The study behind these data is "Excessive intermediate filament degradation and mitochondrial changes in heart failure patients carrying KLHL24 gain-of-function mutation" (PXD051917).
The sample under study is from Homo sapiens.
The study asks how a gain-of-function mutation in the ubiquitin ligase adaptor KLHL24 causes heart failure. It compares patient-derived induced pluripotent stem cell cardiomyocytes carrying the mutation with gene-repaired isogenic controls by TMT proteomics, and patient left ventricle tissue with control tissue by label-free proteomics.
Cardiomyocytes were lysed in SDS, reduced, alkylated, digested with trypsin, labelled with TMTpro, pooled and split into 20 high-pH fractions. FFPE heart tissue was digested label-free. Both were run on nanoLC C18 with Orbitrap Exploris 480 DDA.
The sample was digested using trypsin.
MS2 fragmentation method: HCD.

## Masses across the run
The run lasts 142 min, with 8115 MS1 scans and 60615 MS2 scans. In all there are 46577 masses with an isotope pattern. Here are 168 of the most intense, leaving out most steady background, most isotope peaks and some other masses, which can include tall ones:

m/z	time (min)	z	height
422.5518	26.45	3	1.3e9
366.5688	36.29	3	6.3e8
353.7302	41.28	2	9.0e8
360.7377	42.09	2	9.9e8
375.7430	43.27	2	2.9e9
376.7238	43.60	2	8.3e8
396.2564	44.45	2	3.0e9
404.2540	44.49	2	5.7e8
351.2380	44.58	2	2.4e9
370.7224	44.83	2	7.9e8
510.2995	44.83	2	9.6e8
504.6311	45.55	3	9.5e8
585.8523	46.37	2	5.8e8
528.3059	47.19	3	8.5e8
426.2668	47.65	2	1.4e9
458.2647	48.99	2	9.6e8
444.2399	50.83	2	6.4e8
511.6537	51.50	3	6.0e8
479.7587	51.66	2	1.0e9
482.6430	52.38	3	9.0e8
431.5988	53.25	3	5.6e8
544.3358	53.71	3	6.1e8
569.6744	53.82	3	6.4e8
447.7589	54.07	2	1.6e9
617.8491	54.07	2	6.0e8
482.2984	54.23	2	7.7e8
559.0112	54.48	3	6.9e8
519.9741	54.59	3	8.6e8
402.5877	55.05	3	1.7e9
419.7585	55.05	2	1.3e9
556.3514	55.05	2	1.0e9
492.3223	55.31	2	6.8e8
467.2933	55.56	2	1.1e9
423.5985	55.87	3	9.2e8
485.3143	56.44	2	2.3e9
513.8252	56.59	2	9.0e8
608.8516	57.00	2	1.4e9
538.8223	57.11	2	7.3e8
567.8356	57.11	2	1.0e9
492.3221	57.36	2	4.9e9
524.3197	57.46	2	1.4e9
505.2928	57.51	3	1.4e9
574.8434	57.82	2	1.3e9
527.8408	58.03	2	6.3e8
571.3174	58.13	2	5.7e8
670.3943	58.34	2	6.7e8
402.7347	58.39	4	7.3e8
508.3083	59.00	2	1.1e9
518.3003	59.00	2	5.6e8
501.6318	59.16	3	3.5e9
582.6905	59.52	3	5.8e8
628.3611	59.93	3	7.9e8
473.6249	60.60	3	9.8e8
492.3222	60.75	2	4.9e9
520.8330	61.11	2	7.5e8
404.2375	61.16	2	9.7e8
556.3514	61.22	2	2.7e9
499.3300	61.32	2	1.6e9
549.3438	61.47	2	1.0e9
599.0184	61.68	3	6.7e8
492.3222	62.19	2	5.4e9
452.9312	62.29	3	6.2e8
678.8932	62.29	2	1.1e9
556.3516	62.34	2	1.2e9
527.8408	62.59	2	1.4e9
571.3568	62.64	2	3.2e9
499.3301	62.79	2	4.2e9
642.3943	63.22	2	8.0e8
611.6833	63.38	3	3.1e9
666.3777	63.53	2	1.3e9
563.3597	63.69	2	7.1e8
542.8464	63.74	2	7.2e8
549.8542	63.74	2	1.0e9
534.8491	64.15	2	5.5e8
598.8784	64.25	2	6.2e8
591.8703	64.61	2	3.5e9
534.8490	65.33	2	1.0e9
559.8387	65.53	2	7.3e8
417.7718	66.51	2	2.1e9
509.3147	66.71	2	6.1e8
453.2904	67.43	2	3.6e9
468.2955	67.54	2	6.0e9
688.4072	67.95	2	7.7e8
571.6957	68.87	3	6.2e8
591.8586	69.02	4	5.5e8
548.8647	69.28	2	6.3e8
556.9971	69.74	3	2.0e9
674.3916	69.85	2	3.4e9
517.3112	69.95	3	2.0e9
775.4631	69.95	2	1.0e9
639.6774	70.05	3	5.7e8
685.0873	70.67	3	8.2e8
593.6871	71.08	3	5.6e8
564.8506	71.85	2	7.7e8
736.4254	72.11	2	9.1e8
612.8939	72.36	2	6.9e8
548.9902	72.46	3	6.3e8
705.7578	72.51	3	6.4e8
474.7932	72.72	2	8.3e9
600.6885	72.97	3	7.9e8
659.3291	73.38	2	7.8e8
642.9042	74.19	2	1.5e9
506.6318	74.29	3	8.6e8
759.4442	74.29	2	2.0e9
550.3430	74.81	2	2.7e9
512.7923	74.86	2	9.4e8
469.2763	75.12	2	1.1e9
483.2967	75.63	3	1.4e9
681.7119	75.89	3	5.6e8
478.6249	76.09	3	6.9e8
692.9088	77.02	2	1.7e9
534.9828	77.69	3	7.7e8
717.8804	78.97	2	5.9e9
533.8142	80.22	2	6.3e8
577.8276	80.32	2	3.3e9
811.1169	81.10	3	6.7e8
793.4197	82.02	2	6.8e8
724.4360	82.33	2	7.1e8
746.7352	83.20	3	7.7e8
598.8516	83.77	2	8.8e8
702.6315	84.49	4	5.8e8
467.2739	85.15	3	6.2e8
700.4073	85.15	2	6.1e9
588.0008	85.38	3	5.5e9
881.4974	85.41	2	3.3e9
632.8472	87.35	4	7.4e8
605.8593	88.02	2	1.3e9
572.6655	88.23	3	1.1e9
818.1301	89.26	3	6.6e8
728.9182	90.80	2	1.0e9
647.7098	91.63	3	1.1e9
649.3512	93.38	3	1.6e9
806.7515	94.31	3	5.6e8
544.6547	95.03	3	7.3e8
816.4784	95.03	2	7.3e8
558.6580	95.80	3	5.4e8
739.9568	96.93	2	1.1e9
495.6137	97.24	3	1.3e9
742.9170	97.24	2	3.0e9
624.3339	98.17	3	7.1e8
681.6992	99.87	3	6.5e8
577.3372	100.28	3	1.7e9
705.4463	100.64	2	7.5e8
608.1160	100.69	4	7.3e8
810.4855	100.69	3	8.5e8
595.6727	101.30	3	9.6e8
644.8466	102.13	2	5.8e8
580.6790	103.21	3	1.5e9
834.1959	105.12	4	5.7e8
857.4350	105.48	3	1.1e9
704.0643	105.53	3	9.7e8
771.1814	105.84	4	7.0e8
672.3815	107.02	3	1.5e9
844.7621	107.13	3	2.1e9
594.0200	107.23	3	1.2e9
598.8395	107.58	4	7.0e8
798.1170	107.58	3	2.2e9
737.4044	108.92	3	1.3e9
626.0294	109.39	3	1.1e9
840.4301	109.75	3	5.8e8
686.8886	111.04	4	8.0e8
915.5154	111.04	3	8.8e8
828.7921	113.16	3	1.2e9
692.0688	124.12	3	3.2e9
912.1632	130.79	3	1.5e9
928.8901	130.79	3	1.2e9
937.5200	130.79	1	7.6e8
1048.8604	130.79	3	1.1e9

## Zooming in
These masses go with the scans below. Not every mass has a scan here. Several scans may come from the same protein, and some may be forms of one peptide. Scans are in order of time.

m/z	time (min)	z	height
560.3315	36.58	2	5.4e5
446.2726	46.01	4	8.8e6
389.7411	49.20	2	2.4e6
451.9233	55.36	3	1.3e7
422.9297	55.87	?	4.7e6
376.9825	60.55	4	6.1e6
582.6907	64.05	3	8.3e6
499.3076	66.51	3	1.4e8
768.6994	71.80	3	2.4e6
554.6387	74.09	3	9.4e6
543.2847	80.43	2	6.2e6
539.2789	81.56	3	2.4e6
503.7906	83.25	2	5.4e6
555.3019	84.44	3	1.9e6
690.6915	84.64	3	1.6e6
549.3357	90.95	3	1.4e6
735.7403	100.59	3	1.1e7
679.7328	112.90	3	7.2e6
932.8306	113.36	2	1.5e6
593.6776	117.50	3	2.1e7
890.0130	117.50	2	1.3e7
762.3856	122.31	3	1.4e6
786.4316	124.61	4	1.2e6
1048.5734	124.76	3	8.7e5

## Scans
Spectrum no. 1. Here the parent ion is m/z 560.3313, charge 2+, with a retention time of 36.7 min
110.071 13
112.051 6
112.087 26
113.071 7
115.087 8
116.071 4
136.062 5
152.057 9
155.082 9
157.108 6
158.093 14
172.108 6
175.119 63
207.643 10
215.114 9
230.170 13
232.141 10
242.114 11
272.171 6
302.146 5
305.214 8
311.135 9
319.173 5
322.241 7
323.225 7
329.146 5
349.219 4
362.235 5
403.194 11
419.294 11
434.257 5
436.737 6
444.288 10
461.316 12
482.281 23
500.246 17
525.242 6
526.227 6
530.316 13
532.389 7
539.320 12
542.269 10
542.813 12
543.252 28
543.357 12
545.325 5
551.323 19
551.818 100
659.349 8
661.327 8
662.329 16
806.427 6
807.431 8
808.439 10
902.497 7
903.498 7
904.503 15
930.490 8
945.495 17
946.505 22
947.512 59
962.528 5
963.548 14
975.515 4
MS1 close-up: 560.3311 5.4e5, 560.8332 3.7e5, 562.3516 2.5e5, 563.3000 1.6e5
Ions assigned: [(551.818, "precursor-NH3 2+"), (175.119, "y1"), (543.252, "y6-NH3"), (112.087, "imm(R-NH3)"), (551.323, "precursor-H2O 2+"), (158.093, "y1-NH3"), (543.357, "b2-NH3"), (461.316, "b1"), (242.114, "internal PGS"), (542.269, "y6-H2O"), (232.141, "y2"), (215.114, "y2-NH3"), (659.349, "y7"), (305.214, "tag ion"), (532.389, "a2"), (157.108, "y1-H2O"), (329.146, "internal PGSS"), (319.173, "y3"), (302.146, "y3-NH3"), (349.219, "b4-NH3 2+")]
Call: [TMTpro]-RVPGSSGR (0.90)

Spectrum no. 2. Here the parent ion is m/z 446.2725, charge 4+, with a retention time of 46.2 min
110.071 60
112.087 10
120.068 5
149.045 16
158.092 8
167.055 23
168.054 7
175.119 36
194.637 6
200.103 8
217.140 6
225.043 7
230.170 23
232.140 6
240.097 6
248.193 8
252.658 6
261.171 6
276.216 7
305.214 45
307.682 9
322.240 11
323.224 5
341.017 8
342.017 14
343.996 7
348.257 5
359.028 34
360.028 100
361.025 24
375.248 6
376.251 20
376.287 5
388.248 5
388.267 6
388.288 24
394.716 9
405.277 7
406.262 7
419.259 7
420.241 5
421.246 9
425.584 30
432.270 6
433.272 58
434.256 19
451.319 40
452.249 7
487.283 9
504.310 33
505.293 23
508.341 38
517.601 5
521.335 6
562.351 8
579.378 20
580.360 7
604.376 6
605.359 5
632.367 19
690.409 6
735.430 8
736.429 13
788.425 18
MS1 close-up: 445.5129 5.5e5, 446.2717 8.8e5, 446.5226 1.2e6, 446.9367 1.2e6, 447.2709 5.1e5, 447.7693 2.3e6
Ions assigned: [(110.071, "imm(H)"), (305.214, "tag ion"), (451.319, "y1"), (505.293, "b2"), (434.256, "b1"), (487.283, "b2-H2O"), (562.351, "y2-H2O"), (580.360, "y2"), (406.262, "a1"), (690.409, "y3-H2O")]
Call: [TMTpro]-EAHK[TMTpro]QEK[TMTpro] (0.95)

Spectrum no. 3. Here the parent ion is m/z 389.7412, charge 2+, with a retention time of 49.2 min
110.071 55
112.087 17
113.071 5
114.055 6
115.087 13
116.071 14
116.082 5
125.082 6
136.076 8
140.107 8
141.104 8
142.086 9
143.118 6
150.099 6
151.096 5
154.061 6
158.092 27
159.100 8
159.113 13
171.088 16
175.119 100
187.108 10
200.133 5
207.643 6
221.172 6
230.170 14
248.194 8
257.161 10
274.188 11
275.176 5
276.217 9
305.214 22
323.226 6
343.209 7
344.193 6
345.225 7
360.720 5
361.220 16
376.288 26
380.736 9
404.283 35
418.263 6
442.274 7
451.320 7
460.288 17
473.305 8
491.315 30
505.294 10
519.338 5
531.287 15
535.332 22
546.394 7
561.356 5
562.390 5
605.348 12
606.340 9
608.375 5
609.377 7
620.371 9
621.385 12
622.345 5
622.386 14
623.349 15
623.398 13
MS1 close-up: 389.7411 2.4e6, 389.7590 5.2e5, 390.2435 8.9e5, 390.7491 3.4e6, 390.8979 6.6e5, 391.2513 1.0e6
Ions assigned: no ion series assigned
Call: no reliable match

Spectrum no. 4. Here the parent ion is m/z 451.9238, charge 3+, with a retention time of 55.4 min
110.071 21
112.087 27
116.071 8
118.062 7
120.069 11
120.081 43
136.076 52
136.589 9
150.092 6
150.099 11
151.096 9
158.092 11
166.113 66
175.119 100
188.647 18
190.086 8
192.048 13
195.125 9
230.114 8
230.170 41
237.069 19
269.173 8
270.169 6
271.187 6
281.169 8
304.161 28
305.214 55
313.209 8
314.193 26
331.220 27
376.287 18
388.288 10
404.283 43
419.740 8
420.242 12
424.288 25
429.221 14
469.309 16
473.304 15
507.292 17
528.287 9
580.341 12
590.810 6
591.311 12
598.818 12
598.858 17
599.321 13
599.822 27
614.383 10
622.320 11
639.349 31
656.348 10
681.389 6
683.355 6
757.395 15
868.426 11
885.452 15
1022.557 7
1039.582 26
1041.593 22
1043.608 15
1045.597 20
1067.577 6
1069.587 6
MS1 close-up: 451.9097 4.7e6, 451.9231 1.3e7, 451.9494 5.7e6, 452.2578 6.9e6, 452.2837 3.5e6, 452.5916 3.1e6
Ions assigned: [(175.119, "y1"), (166.113, "y2 2+"), (305.214, "tag ion"), (120.081, "imm(F)"), (112.087, "imm(R-NH3)"), (331.220, "y2"), (314.193, "y2-NH3"), (424.288, "a1"), (757.395, "y6-NH3"), (885.452, "y7-NH3"), (429.221, "y3-NH3"), (580.341, "b2"), (158.092, "y1-NH3"), (656.348, "y5-NH3"), (528.287, "y4-NH3"), (313.209, "y2-H2O"), (681.389, "b3")]
Call: [TMTpro]-FQTQVDRR (0.95)

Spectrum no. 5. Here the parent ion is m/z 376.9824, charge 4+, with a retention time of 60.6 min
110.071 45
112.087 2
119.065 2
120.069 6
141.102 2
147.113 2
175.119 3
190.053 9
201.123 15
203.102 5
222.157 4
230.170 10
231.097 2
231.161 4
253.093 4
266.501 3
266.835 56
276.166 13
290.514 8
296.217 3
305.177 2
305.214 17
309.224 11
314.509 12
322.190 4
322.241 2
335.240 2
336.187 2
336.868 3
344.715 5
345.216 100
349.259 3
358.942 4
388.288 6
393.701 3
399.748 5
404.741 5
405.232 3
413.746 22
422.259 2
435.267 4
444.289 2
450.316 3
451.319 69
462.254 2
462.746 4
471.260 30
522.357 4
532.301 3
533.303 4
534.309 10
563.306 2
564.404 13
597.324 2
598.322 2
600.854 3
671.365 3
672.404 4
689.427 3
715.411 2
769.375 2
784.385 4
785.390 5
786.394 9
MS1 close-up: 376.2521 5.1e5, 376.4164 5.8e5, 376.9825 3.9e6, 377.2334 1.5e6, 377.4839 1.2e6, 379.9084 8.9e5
Ions assigned: [(345.216, "b3 2+"), (451.319, "y1"), (110.071, "imm(H)"), (471.260, "b5 2+"), (413.746, "b4 2+"), (305.214, "tag ion"), (276.166, "b4 3+"), (564.404, "y2"), (314.509, "b5 3+"), (404.741, "b4-H2O 2+"), (462.746, "b5-NH3 2+"), (253.093, "internal DH"), (672.404, "b3-NH3"), (231.161, "b1 2+"), (405.232, "b4-NH3 2+"), (689.427, "b3"), (112.087, "imm(R-NH3)"), (462.254, "b5-H2O 2+")]
Call: [TMTpro]-RLDHDLK[TMTpro] (0.95)

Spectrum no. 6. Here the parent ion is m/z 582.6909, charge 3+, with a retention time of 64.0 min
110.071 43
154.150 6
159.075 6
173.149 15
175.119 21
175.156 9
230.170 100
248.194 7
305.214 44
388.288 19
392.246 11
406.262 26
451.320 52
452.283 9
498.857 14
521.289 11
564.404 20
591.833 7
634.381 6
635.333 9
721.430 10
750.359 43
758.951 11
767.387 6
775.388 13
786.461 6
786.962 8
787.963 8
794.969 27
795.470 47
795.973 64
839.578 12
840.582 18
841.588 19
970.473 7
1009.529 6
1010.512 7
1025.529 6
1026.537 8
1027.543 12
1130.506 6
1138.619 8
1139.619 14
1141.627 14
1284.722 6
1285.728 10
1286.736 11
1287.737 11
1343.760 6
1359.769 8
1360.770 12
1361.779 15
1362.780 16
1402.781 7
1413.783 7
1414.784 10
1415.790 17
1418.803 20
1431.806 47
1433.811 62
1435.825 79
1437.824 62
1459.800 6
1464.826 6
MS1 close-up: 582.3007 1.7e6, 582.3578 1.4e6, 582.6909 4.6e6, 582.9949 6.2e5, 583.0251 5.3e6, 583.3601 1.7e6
Ions assigned: [(451.320, "y1"), (305.214, "tag ion"), (750.359, "b4"), (564.404, "y2"), (498.857, "y3 2+"), (521.289, "b2"), (392.246, "b1"), (635.333, "b3"), (591.833, "b5 2+")]
Call: [TMTpro]-SENDK[TMTpro]LK[TMTpro] (0.90)

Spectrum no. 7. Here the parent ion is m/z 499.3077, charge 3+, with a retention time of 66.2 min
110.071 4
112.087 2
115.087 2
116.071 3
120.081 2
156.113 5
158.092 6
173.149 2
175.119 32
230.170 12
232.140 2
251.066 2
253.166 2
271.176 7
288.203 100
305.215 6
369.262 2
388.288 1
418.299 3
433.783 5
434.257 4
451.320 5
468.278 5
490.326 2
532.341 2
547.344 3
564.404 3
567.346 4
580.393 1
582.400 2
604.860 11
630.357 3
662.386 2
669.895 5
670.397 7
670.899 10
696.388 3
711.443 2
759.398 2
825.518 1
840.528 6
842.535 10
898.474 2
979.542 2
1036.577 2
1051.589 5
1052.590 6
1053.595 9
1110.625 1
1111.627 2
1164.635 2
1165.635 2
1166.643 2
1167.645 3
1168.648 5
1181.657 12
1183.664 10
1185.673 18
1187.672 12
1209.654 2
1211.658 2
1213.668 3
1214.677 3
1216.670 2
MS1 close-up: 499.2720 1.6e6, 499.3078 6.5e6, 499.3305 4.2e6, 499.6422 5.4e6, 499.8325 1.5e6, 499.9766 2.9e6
Ions assigned: [(288.203, "y2"), (175.119, "y1"), (604.860, "b5 2+"), (271.176, "y2-NH3"), (158.092, "y1-NH3"), (305.215, "tag ion"), (433.783, "b2 2+"), (547.344, "b4 2+"), (630.357, "y5"), (490.326, "b3 2+"), (112.087, "imm(R-NH3)"), (369.262, "b1 2+"), (759.398, "y6")]
Call: [TMTpro]-K[TMTpro]ELNDIR (0.98)

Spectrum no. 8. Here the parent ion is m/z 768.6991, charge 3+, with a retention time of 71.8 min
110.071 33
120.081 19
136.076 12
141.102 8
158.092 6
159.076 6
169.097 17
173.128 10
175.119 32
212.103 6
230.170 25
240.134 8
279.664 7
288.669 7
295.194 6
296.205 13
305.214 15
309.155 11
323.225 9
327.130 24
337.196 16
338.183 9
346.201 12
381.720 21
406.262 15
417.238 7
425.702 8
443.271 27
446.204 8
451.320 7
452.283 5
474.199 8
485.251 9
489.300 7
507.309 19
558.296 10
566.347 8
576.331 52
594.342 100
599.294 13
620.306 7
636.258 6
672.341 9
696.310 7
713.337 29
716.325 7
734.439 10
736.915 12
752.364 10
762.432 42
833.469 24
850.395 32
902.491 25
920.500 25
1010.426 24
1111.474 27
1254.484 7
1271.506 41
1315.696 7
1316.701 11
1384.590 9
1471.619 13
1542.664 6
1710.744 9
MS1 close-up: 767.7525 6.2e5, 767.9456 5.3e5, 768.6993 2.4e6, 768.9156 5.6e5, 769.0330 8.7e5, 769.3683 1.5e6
Ions assigned: [(594.342, "b3"), (576.331, "b3-H2O"), (762.432, "b5"), (1271.506, "y9"), (110.071, "imm(H)"), (850.395, "y6"), (175.119, "y1"), (713.337, "y5"), (1111.474, "y8"), (920.500, "b7"), (902.491, "b7-H2O"), (1010.426, "y7"), (833.469, "b6"), (120.081, "imm(F)"), (507.309, "b2"), (169.097, "internal PA"), (406.262, "b1"), (305.214, "tag ion"), (599.294, "y4"), (1471.619, "y11"), (136.076, "imm(Y)"), (734.439, "a5"), (1384.590, "y10"), (485.251, "y3"), (1710.744, "y14"), (338.183, "y2"), (566.347, "a3"), (240.134, "internal PAA"), (141.102, "internal PA-CO"), (425.702, "y6 2+"), (1254.484, "y9-NH3"), (696.310, "y5-NH3"), (489.300, "b2-H2O"), (1542.664, "y12"), (158.092, "y1-NH3"), (636.258, "y9 2+"), (159.076, "internal AS")]
Call: [TMTpro]-TTSPAASIC[Carbamidomethyl]TC[Carbamidomethyl]HNNFYR (0.99)

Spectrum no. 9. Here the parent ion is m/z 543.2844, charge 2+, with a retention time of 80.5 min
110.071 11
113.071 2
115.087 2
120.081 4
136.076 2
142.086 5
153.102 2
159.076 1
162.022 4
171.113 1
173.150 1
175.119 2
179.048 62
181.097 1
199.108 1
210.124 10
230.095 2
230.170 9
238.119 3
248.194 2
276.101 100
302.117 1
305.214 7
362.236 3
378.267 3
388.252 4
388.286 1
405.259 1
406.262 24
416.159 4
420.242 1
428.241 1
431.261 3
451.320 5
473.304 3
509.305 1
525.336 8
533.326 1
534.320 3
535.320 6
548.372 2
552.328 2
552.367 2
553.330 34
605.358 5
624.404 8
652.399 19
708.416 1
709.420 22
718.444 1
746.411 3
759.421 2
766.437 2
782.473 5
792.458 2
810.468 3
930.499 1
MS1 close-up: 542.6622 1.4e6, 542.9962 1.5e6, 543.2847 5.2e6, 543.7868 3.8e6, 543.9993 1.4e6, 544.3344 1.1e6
Ions assigned: [(276.101, "y2"), (179.048, "y1"), (553.330, "b2"), (406.262, "b1"), (709.420, "b4"), (652.399, "b3"), (525.336, "a2"), (624.404, "a3"), (305.214, "tag ion"), (535.320, "b2-H2O"), (782.473, "a5"), (416.159, "y4-H2O"), (120.081, "imm(F)"), (378.267, "a1"), (810.468, "b5"), (792.458, "b5-H2O"), (181.097, "internal TP-H2O"), (199.108, "internal TP"), (171.113, "internal TP-CO"), (159.076, "internal GT")]
Call: [TMTpro]-TFVGTPC[Carbamidomethyl] (0.99)

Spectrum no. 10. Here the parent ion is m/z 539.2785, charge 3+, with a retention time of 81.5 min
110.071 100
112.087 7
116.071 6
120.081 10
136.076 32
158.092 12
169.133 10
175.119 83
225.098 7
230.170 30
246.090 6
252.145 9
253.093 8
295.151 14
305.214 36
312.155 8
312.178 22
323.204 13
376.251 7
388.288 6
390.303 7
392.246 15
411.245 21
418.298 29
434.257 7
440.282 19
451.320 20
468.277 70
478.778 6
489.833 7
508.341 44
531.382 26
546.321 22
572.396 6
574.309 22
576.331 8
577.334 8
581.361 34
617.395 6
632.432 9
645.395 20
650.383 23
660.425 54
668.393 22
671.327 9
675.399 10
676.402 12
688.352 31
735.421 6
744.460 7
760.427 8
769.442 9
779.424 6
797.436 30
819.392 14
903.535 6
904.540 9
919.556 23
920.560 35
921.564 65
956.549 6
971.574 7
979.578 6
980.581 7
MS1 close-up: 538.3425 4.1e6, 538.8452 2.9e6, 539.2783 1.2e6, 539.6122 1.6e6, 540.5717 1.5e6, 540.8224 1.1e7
Ions assigned: [(110.071, "imm(H)"), (175.119, "y1"), (468.277, "b1"), (305.214, "tag ion"), (581.361, "b2"), (136.076, "imm(Y)"), (688.352, "y5"), (797.436, "b4"), (650.383, "b3-H2O"), (668.393, "b3"), (574.309, "y4"), (312.178, "y2"), (411.245, "y3"), (440.282, "a1"), (819.392, "y6"), (295.151, "y2-NH3"), (158.092, "y1-NH3"), (769.442, "a4"), (671.327, "y5-NH3"), (112.087, "imm(R-NH3)"), (246.090, "internal MN"), (779.424, "b4-H2O")]
Call: [TMTpro]-YLSEMNYVHR (0.99)
Apparently also in the isolation window: [TMTpro]-LLEPVDHGK[TMTpro] [z=3] - y1 451.320, y2 508.341, b2 531.382, y3 645.395, b3 660.425, y4 760.427, y6 956.549, b6 971.574

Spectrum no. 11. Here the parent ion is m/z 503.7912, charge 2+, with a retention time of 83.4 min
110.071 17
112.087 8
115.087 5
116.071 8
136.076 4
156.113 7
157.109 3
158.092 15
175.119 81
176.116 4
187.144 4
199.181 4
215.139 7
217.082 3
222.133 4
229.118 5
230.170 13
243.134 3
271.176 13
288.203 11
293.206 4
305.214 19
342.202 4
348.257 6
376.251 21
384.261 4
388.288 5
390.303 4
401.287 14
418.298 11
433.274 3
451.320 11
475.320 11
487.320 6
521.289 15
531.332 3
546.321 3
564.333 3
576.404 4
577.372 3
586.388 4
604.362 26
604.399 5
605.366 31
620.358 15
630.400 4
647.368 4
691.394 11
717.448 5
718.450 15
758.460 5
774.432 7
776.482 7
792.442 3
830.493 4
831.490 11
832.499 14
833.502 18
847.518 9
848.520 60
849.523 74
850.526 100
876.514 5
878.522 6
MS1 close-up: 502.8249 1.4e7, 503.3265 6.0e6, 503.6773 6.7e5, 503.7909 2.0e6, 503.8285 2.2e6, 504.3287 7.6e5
Ions assigned: no ion series assigned
Call: no confident match

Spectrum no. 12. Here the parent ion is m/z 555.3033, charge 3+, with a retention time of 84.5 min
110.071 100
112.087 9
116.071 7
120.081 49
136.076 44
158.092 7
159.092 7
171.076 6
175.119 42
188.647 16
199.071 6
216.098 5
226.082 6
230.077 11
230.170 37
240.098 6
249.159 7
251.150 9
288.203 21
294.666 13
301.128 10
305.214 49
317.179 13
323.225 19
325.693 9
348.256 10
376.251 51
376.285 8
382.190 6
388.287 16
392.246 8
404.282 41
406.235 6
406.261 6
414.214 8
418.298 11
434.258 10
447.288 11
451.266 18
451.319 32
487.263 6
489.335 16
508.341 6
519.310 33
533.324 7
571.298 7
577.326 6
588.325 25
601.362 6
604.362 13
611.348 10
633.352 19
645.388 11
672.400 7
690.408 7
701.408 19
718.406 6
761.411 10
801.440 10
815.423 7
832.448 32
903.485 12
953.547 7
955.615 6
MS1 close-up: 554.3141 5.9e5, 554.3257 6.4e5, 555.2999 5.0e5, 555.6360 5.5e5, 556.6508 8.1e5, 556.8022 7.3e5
Ions assigned: [(110.071, "imm(H)"), (305.214, "tag ion"), (136.076, "imm(Y)"), (175.119, "y1"), (404.282, "b1"), (519.310, "b2"), (832.448, "b5"), (588.325, "y4"), (288.203, "y2"), (701.408, "y5"), (633.352, "b3"), (451.266, "y3"), (294.666, "y4 2+"), (903.485, "y7"), (230.077, "internal DN"), (761.411, "b4"), (301.128, "internal HY"), (251.150, "internal LH"), (112.087, "imm(R-NH3)"), (414.214, "internal LHY"), (376.285, "a1"), (815.423, "b5-NH3"), (158.092, "y1-NH3"), (571.298, "y4-NH3"), (382.190, "internal MLH")]
Call: [TMTpro]-VDNQAMLHYIR (0.99)

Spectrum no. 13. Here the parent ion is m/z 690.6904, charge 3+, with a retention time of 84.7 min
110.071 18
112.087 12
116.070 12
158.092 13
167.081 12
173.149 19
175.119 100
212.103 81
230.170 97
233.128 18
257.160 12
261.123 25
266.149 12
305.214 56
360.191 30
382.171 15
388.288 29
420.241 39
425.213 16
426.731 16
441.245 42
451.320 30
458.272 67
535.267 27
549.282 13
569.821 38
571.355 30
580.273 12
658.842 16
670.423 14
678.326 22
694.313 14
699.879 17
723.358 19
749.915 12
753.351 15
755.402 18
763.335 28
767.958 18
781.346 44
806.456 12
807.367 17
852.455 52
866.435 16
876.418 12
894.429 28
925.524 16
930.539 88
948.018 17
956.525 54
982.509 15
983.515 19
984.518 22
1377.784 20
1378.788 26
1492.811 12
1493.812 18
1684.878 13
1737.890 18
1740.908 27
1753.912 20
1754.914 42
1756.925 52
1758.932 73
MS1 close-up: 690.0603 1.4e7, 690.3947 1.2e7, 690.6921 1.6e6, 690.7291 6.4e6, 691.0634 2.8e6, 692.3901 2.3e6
Ions assigned: [(305.214, "tag ion"), (852.455, "y5"), (781.346, "b4"), (420.241, "b1"), (451.320, "y1"), (763.335, "b4-H2O"), (894.429, "b5"), (755.402, "y4"), (866.435, "a5"), (426.731, "y5 2+"), (753.351, "a4"), (694.313, "b3"), (876.418, "b5-H2O"), (580.273, "b2")]
Call: [TMTpro]-DC[Carbamidomethyl]NSIPNIPGSC[Carbamidomethyl]K[TMTpro] (0.99)
Apparently also in the isolation window: [TMTpro]-DDNGK[TMTpro]PYVLPSVR [z=3] - y1 175.119, y4 458.272, b2 535.267, y5 571.355, y6 670.423, y8 930.539

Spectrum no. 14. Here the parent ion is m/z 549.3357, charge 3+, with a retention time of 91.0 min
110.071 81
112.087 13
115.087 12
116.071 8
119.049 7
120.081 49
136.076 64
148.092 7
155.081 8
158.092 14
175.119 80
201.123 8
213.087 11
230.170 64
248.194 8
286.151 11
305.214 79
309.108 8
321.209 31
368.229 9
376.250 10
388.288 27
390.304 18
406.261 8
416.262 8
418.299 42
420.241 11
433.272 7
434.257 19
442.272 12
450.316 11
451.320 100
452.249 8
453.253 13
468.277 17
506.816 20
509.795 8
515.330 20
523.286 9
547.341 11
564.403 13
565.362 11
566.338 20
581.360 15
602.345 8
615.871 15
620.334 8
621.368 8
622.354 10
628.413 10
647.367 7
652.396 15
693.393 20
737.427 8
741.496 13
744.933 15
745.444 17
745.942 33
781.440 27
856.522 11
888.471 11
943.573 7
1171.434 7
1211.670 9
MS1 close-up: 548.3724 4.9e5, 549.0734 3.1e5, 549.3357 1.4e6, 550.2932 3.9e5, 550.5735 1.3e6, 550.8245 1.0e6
Ions assigned: [(175.119, "y1"), (305.214, "tag ion"), (418.299, "b1"), (566.338, "b7 2+"), (515.330, "y4"), (506.816, "y8 2+"), (390.304, "a1"), (615.871, "b8 2+"), (158.092, "y1-NH3"), (741.496, "y6"), (453.253, "b5 2+"), (112.087, "imm(R-NH3)"), (888.471, "b5-NH3"), (286.151, "y2-NH3"), (856.522, "y7"), (628.413, "y5"), (1211.670, "y10-NH3"), (509.795, "b6 2+"), (416.262, "y3")]
Call: [TMTpro]-LTDRDIIVLQR (0.99)

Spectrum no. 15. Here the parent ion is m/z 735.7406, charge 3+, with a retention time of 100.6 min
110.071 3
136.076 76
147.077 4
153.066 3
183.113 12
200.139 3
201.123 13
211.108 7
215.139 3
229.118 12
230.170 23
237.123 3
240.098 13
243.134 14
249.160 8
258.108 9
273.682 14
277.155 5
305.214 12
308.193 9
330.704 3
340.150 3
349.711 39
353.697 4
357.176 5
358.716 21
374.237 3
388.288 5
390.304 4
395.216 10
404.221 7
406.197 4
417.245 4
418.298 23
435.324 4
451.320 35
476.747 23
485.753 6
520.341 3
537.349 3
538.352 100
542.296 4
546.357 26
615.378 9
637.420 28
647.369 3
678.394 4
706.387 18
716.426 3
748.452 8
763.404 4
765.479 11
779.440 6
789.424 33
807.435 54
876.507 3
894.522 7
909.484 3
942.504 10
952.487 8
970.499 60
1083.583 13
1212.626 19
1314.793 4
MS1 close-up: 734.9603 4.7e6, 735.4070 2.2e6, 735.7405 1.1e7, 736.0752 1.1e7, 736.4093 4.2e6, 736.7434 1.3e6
Ions assigned: [(538.352, "y2"), (136.076, "imm(Y)"), (970.499, "b5"), (807.435, "b4"), (451.320, "y1"), (789.424, "b4-H2O"), (637.420, "y3"), (546.357, "b2"), (418.298, "b1"), (1212.626, "b7"), (706.387, "b3"), (243.134, "internal IE"), (240.098, "internal EQ-H2O"), (1083.583, "b6"), (201.123, "internal EV-CO"), (305.214, "tag ion"), (229.118, "internal EV"), (765.479, "y4"), (942.504, "a5"), (258.108, "internal EQ"), (748.452, "y4-NH3"), (952.487, "b5-H2O"), (249.160, "internal YI-CO"), (894.522, "y5"), (211.108, "internal EV-H2O"), (779.440, "a4"), (357.176, "internal VEQ"), (277.155, "internal YI"), (390.304, "a1"), (406.197, "internal YIE"), (678.394, "a3"), (215.139, "internal IE-CO"), (520.341, "y2-H2O"), (374.237, "y4-H2O 2+"), (876.507, "y5-H2O")]
Call: [TMTpro]-LQC[Carbamidomethyl]TYIEVEQVSK[TMTpro] (0.99)

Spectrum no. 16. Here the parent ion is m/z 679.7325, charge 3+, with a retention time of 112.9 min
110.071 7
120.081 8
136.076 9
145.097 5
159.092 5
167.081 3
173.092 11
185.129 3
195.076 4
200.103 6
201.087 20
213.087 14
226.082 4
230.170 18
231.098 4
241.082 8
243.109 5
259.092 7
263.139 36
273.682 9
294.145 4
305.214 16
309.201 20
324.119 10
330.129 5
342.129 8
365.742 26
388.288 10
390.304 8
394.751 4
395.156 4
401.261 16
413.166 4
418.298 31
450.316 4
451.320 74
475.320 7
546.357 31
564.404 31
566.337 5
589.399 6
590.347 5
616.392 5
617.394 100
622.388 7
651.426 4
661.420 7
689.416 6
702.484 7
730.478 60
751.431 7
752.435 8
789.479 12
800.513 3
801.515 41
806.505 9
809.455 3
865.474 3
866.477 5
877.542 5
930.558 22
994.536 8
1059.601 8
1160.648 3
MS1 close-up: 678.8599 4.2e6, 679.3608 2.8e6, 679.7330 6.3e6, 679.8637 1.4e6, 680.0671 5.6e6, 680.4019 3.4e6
Ions assigned: [(617.394, "b3"), (451.320, "y1"), (730.478, "b4"), (801.515, "b5"), (546.357, "b2"), (418.298, "b1"), (564.404, "y2"), (930.558, "b6"), (201.087, "internal AE"), (305.214, "tag ion"), (213.087, "internal ET-H2O"), (789.479, "y4-NH3"), (173.092, "internal TA"), (806.505, "y4"), (1059.601, "b7"), (390.304, "a1"), (241.082, "internal EE-H2O"), (259.092, "internal EE"), (661.420, "y3-NH3"), (702.484, "a4"), (200.103, "internal QA"), (589.399, "a3"), (145.097, "internal TA-CO"), (243.109, "internal QN"), (877.542, "y5"), (330.129, "internal AEE"), (231.098, "internal ET"), (1160.648, "b8"), (185.129, "internal AL")]
Call: [TMTpro]-IQALAEETAQNLK[TMTpro] (0.99)

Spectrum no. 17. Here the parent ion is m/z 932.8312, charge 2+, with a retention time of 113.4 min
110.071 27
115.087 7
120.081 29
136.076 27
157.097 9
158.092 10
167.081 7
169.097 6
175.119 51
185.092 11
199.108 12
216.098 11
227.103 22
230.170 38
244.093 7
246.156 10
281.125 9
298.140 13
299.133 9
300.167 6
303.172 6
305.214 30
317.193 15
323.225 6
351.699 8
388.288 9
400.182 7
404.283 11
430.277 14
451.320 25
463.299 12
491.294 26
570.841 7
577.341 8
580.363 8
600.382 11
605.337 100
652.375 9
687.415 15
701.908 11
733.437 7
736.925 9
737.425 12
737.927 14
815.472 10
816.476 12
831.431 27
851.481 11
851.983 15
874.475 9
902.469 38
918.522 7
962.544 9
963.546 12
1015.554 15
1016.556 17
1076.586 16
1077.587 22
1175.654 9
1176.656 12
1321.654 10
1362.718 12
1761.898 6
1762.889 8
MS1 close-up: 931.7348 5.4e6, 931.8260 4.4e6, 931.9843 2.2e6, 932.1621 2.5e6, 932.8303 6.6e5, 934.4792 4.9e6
Ions assigned: no ion series assigned
Call: unassigned

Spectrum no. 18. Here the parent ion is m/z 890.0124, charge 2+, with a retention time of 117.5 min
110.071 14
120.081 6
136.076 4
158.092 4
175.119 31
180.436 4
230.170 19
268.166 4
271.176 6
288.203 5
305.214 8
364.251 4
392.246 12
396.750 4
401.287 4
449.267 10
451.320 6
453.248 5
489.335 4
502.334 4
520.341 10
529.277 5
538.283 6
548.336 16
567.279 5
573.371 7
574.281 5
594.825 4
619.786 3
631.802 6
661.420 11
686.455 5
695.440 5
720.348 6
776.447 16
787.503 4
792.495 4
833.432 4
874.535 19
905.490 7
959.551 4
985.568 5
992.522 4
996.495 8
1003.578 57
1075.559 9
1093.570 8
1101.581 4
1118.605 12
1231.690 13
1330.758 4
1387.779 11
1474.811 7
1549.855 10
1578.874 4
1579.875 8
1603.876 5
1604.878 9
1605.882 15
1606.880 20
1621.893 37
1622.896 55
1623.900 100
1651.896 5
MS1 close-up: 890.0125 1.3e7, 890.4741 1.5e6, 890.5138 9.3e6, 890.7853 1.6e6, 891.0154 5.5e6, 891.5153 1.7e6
Ions assigned: [(1003.578, "y9"), (175.119, "y1"), (874.535, "y8"), (548.336, "b3"), (776.447, "b5"), (1231.690, "y11"), (1118.605, "y10"), (392.246, "b1"), (1387.779, "y13"), (661.420, "b4"), (449.267, "b2"), (520.341, "a3"), (1075.559, "b8-H2O"), (1093.570, "b8"), (305.214, "tag ion"), (905.490, "b6"), (573.371, "y5"), (271.176, "y2-NH3"), (985.568, "y9-H2O"), (288.203, "y2"), (686.455, "y6"), (364.251, "a1"), (992.522, "b7"), (502.334, "y4"), (158.092, "y1-NH3"), (401.287, "y3"), (1330.758, "y12"), (787.503, "y7"), (1101.581, "y10-NH3")]
Call: [TMTpro]-SGVLDESTIATILR (0.99)

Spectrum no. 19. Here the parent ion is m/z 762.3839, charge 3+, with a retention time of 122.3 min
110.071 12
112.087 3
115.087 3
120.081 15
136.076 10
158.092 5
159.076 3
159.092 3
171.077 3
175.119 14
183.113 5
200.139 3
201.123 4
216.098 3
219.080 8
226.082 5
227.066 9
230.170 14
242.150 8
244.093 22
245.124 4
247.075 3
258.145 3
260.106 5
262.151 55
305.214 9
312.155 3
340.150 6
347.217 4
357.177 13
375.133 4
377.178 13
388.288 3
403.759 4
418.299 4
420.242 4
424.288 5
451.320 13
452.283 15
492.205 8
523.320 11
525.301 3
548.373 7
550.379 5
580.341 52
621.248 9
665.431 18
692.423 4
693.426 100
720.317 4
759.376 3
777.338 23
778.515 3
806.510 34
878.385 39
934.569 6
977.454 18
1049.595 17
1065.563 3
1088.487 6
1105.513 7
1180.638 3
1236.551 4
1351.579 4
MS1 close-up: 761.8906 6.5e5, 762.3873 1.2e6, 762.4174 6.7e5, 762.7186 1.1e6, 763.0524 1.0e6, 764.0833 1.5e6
Ions assigned: [(693.426, "b4"), (262.151, "y2"), (580.341, "b3"), (878.385, "y8"), (806.510, "b5"), (777.338, "y7"), (244.093, "internal QD"), (665.431, "a4"), (977.454, "y9"), (1049.595, "b7"), (120.081, "imm(F)"), (452.283, "b1"), (175.119, "y1"), (357.177, "internal LQD"), (377.178, "y3"), (523.320, "b2"), (621.248, "y5"), (305.214, "tag ion"), (492.205, "y4"), (242.150, "internal LQ"), (219.080, "internal DM-CO"), (1105.513, "y10"), (1088.487, "y10-NH3"), (934.569, "b6"), (260.106, "internal MQ"), (424.288, "a1"), (158.092, "y1-NH3"), (183.113, "internal VT-H2O"), (201.123, "internal VT"), (720.317, "y6"), (375.133, "internal QDM"), (245.124, "y2-NH3"), (1351.579, "y12"), (1236.551, "y11"), (778.515, "a5"), (112.087, "imm(R-NH3)"), (216.098, "internal QD-CO"), (247.075, "internal DM"), (258.145, "internal VTG"), (159.076, "internal TG"), (1180.638, "b8")]
Call: [TMTpro]-FAGLLQDMQVTGVEDDSR (0.99)

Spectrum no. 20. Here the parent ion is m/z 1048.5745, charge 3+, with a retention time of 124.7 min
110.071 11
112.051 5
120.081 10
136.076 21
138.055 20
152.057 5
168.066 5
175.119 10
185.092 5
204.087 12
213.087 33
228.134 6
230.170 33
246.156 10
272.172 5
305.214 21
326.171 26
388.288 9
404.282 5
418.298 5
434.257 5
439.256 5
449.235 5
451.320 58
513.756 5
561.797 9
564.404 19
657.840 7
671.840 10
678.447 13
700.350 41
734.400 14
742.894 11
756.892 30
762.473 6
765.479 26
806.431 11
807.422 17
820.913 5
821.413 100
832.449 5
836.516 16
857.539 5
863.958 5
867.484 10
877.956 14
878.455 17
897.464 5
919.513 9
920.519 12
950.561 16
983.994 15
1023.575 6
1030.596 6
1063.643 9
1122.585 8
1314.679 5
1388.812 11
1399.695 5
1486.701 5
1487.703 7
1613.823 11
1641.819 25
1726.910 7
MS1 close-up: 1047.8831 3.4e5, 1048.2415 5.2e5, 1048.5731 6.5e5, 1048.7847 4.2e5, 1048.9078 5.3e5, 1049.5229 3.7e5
Ions assigned: [(821.413, "b11 2+"), (451.320, "y1"), (700.350, "b9 2+"), (213.087, "internal PD"), (756.892, "b10 2+"), (326.171, "internal IPD"), (765.479, "y4"), (1641.819, "b11"), (136.076, "imm(Y)"), (305.214, "tag ion"), (564.404, "y2"), (878.455, "b12 2+ isotope"), (950.561, "y6"), (836.516, "y5"), (983.994, "b14 2+"), (877.956, "b12 2+"), (678.447, "y3"), (1388.812, "y10"), (1613.823, "a11"), (671.840, "b8 2+"), (120.081, "imm(F)"), (1063.643, "y7"), (561.797, "b6 2+"), (1122.585, "b6"), (228.134, "internal LN"), (185.092, "internal PD-CO"), (1399.695, "b9"), (434.257, "b1"), (439.256, "internal IPDI")]
Call: [TMTpro]-ERQQFEGYGLEIPDILNASNLK[TMTpro] picked at isotope +1 (0.99)

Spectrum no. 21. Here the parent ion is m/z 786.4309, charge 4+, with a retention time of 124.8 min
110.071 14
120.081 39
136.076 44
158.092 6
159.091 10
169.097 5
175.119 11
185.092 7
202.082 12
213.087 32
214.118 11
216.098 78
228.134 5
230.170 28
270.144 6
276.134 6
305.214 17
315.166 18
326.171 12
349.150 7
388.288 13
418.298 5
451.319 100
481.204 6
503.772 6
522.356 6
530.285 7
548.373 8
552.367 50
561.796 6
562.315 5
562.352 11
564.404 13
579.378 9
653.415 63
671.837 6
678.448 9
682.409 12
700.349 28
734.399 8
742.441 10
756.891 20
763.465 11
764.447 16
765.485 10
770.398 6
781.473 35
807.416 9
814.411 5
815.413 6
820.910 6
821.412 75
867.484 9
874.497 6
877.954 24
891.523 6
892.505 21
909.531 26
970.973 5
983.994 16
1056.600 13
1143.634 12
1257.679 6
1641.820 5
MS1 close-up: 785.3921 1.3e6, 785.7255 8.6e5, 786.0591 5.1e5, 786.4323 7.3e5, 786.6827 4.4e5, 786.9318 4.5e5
Ions assigned: [(451.319, "y1"), (821.412, "b11 2+"), (136.076, "imm(Y)"), (120.081, "imm(F)"), (700.349, "b9 2+"), (877.954, "b12 2+"), (892.505, "y14-NH3 2+"), (756.891, "b10 2+"), (315.166, "internal SNL"), (305.214, "tag ion"), (983.994, "b14 2+"), (564.404, "y2"), (326.171, "internal IPD"), (765.485, "y4"), (742.441, "y11-H2O 2+"), (678.448, "y3"), (671.837, "b8 2+"), (561.796, "b6 2+"), (1641.820, "b11")]
Call: [TMTpro]-ERQQFEGYGLEIPDILNASNLK[TMTpro] (0.98)

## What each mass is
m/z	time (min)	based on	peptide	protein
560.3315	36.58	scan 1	[TMTpro]-RVPGSSGR	OXSR1
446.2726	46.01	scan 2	[TMTpro]-EAHK[TMTpro]QEK[TMTpro]	TMA16
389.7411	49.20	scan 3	unknown	-
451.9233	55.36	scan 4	[TMTpro]-FQTQVDRR	SCRN2
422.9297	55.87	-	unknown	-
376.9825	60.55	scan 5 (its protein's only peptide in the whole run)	[TMTpro]-RLDHDLK[TMTpro]	ARMC8 (rests on one peptide)
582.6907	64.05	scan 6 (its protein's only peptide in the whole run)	[TMTpro]-SENDK[TMTpro]LK[TMTpro]	MAP4 (or a close relative) (rests on one peptide)
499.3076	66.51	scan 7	[TMTpro]-K[TMTpro]ELNDIR	OXSR1 (or a close relative)
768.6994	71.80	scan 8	[TMTpro]-TTSPAASIC[Carbamidomethyl]TC[Carbamidomethyl]HNNFYR	EPHB3
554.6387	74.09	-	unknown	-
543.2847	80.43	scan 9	[TMTpro]-TFVGTPC[Carbamidomethyl]	OXSR1 (or a close relative)
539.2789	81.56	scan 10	[TMTpro]-YLSEMNYVHR	EPHB3
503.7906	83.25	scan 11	unknown	-
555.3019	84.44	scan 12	[TMTpro]-VDNQAMLHYIR	CLEC16A
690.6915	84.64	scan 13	[TMTpro]-DC[Carbamidomethyl]NSIPNIPGSC[Carbamidomethyl]K[TMTpro]	EPHB3
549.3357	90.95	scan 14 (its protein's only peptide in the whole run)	[TMTpro]-LTDRDIIVLQR	NOSIP (rests on one peptide)
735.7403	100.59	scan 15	[TMTpro]-LQC[Carbamidomethyl]TYIEVEQVSK[TMTpro]	SCRN2
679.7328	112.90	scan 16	[TMTpro]-IQALAEETAQNLK[TMTpro]	EXOC8
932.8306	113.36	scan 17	unknown	-
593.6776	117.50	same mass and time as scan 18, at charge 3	[TMTpro]-SGVLDESTIATILR	OXSR1
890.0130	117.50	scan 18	[TMTpro]-SGVLDESTIATILR	OXSR1
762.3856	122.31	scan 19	[TMTpro]-FAGLLQDMQVTGVEDDSR	CLEC16A (or a close relative)
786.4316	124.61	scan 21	[TMTpro]-ERQQFEGYGLEIPDILNASNLK[TMTpro]	TMA16
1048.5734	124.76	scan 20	[TMTpro]-ERQQFEGYGLEIPDILNASNLK[TMTpro] picked at isotope +1	TMA16

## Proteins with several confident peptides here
- Scans 1, 7, 9 and 18: 4 peptides of Serine/threonine-protein kinase OSR1 (OXSR1, O95747). These scans cover residues 115-128, 185-191, 320-327 and 445-451 of its 527 residues. 2 of the peptides could also come from a close relative.
- Scans 2, 20 and 21: 2 peptides of Translation machinery-associated protein 16 (TMA16, Q96EY4). These scans cover residues 30-36 and 120-141 of its 203 residues.
- Scans 4 and 15: 2 peptides of Secernin-2 (SCRN2, Q96FV2). These scans cover residues 57-69 and 348-355 of its 425 residues.
- Scans 8, 10 and 13: 3 peptides of Ephrin type-B receptor 3 (EPHB3, P54753). These scans cover residues 115-127, 310-326 and 748-757 of its 998 residues.
- Scans 12 and 19: 2 peptides of Isoform 2 of Protein CLEC16A (CLEC16A, Q2KHT3-2). These scans cover residues 200-210 and 733-750 of its 906 residues. 1 of the peptides could also come from a close relative.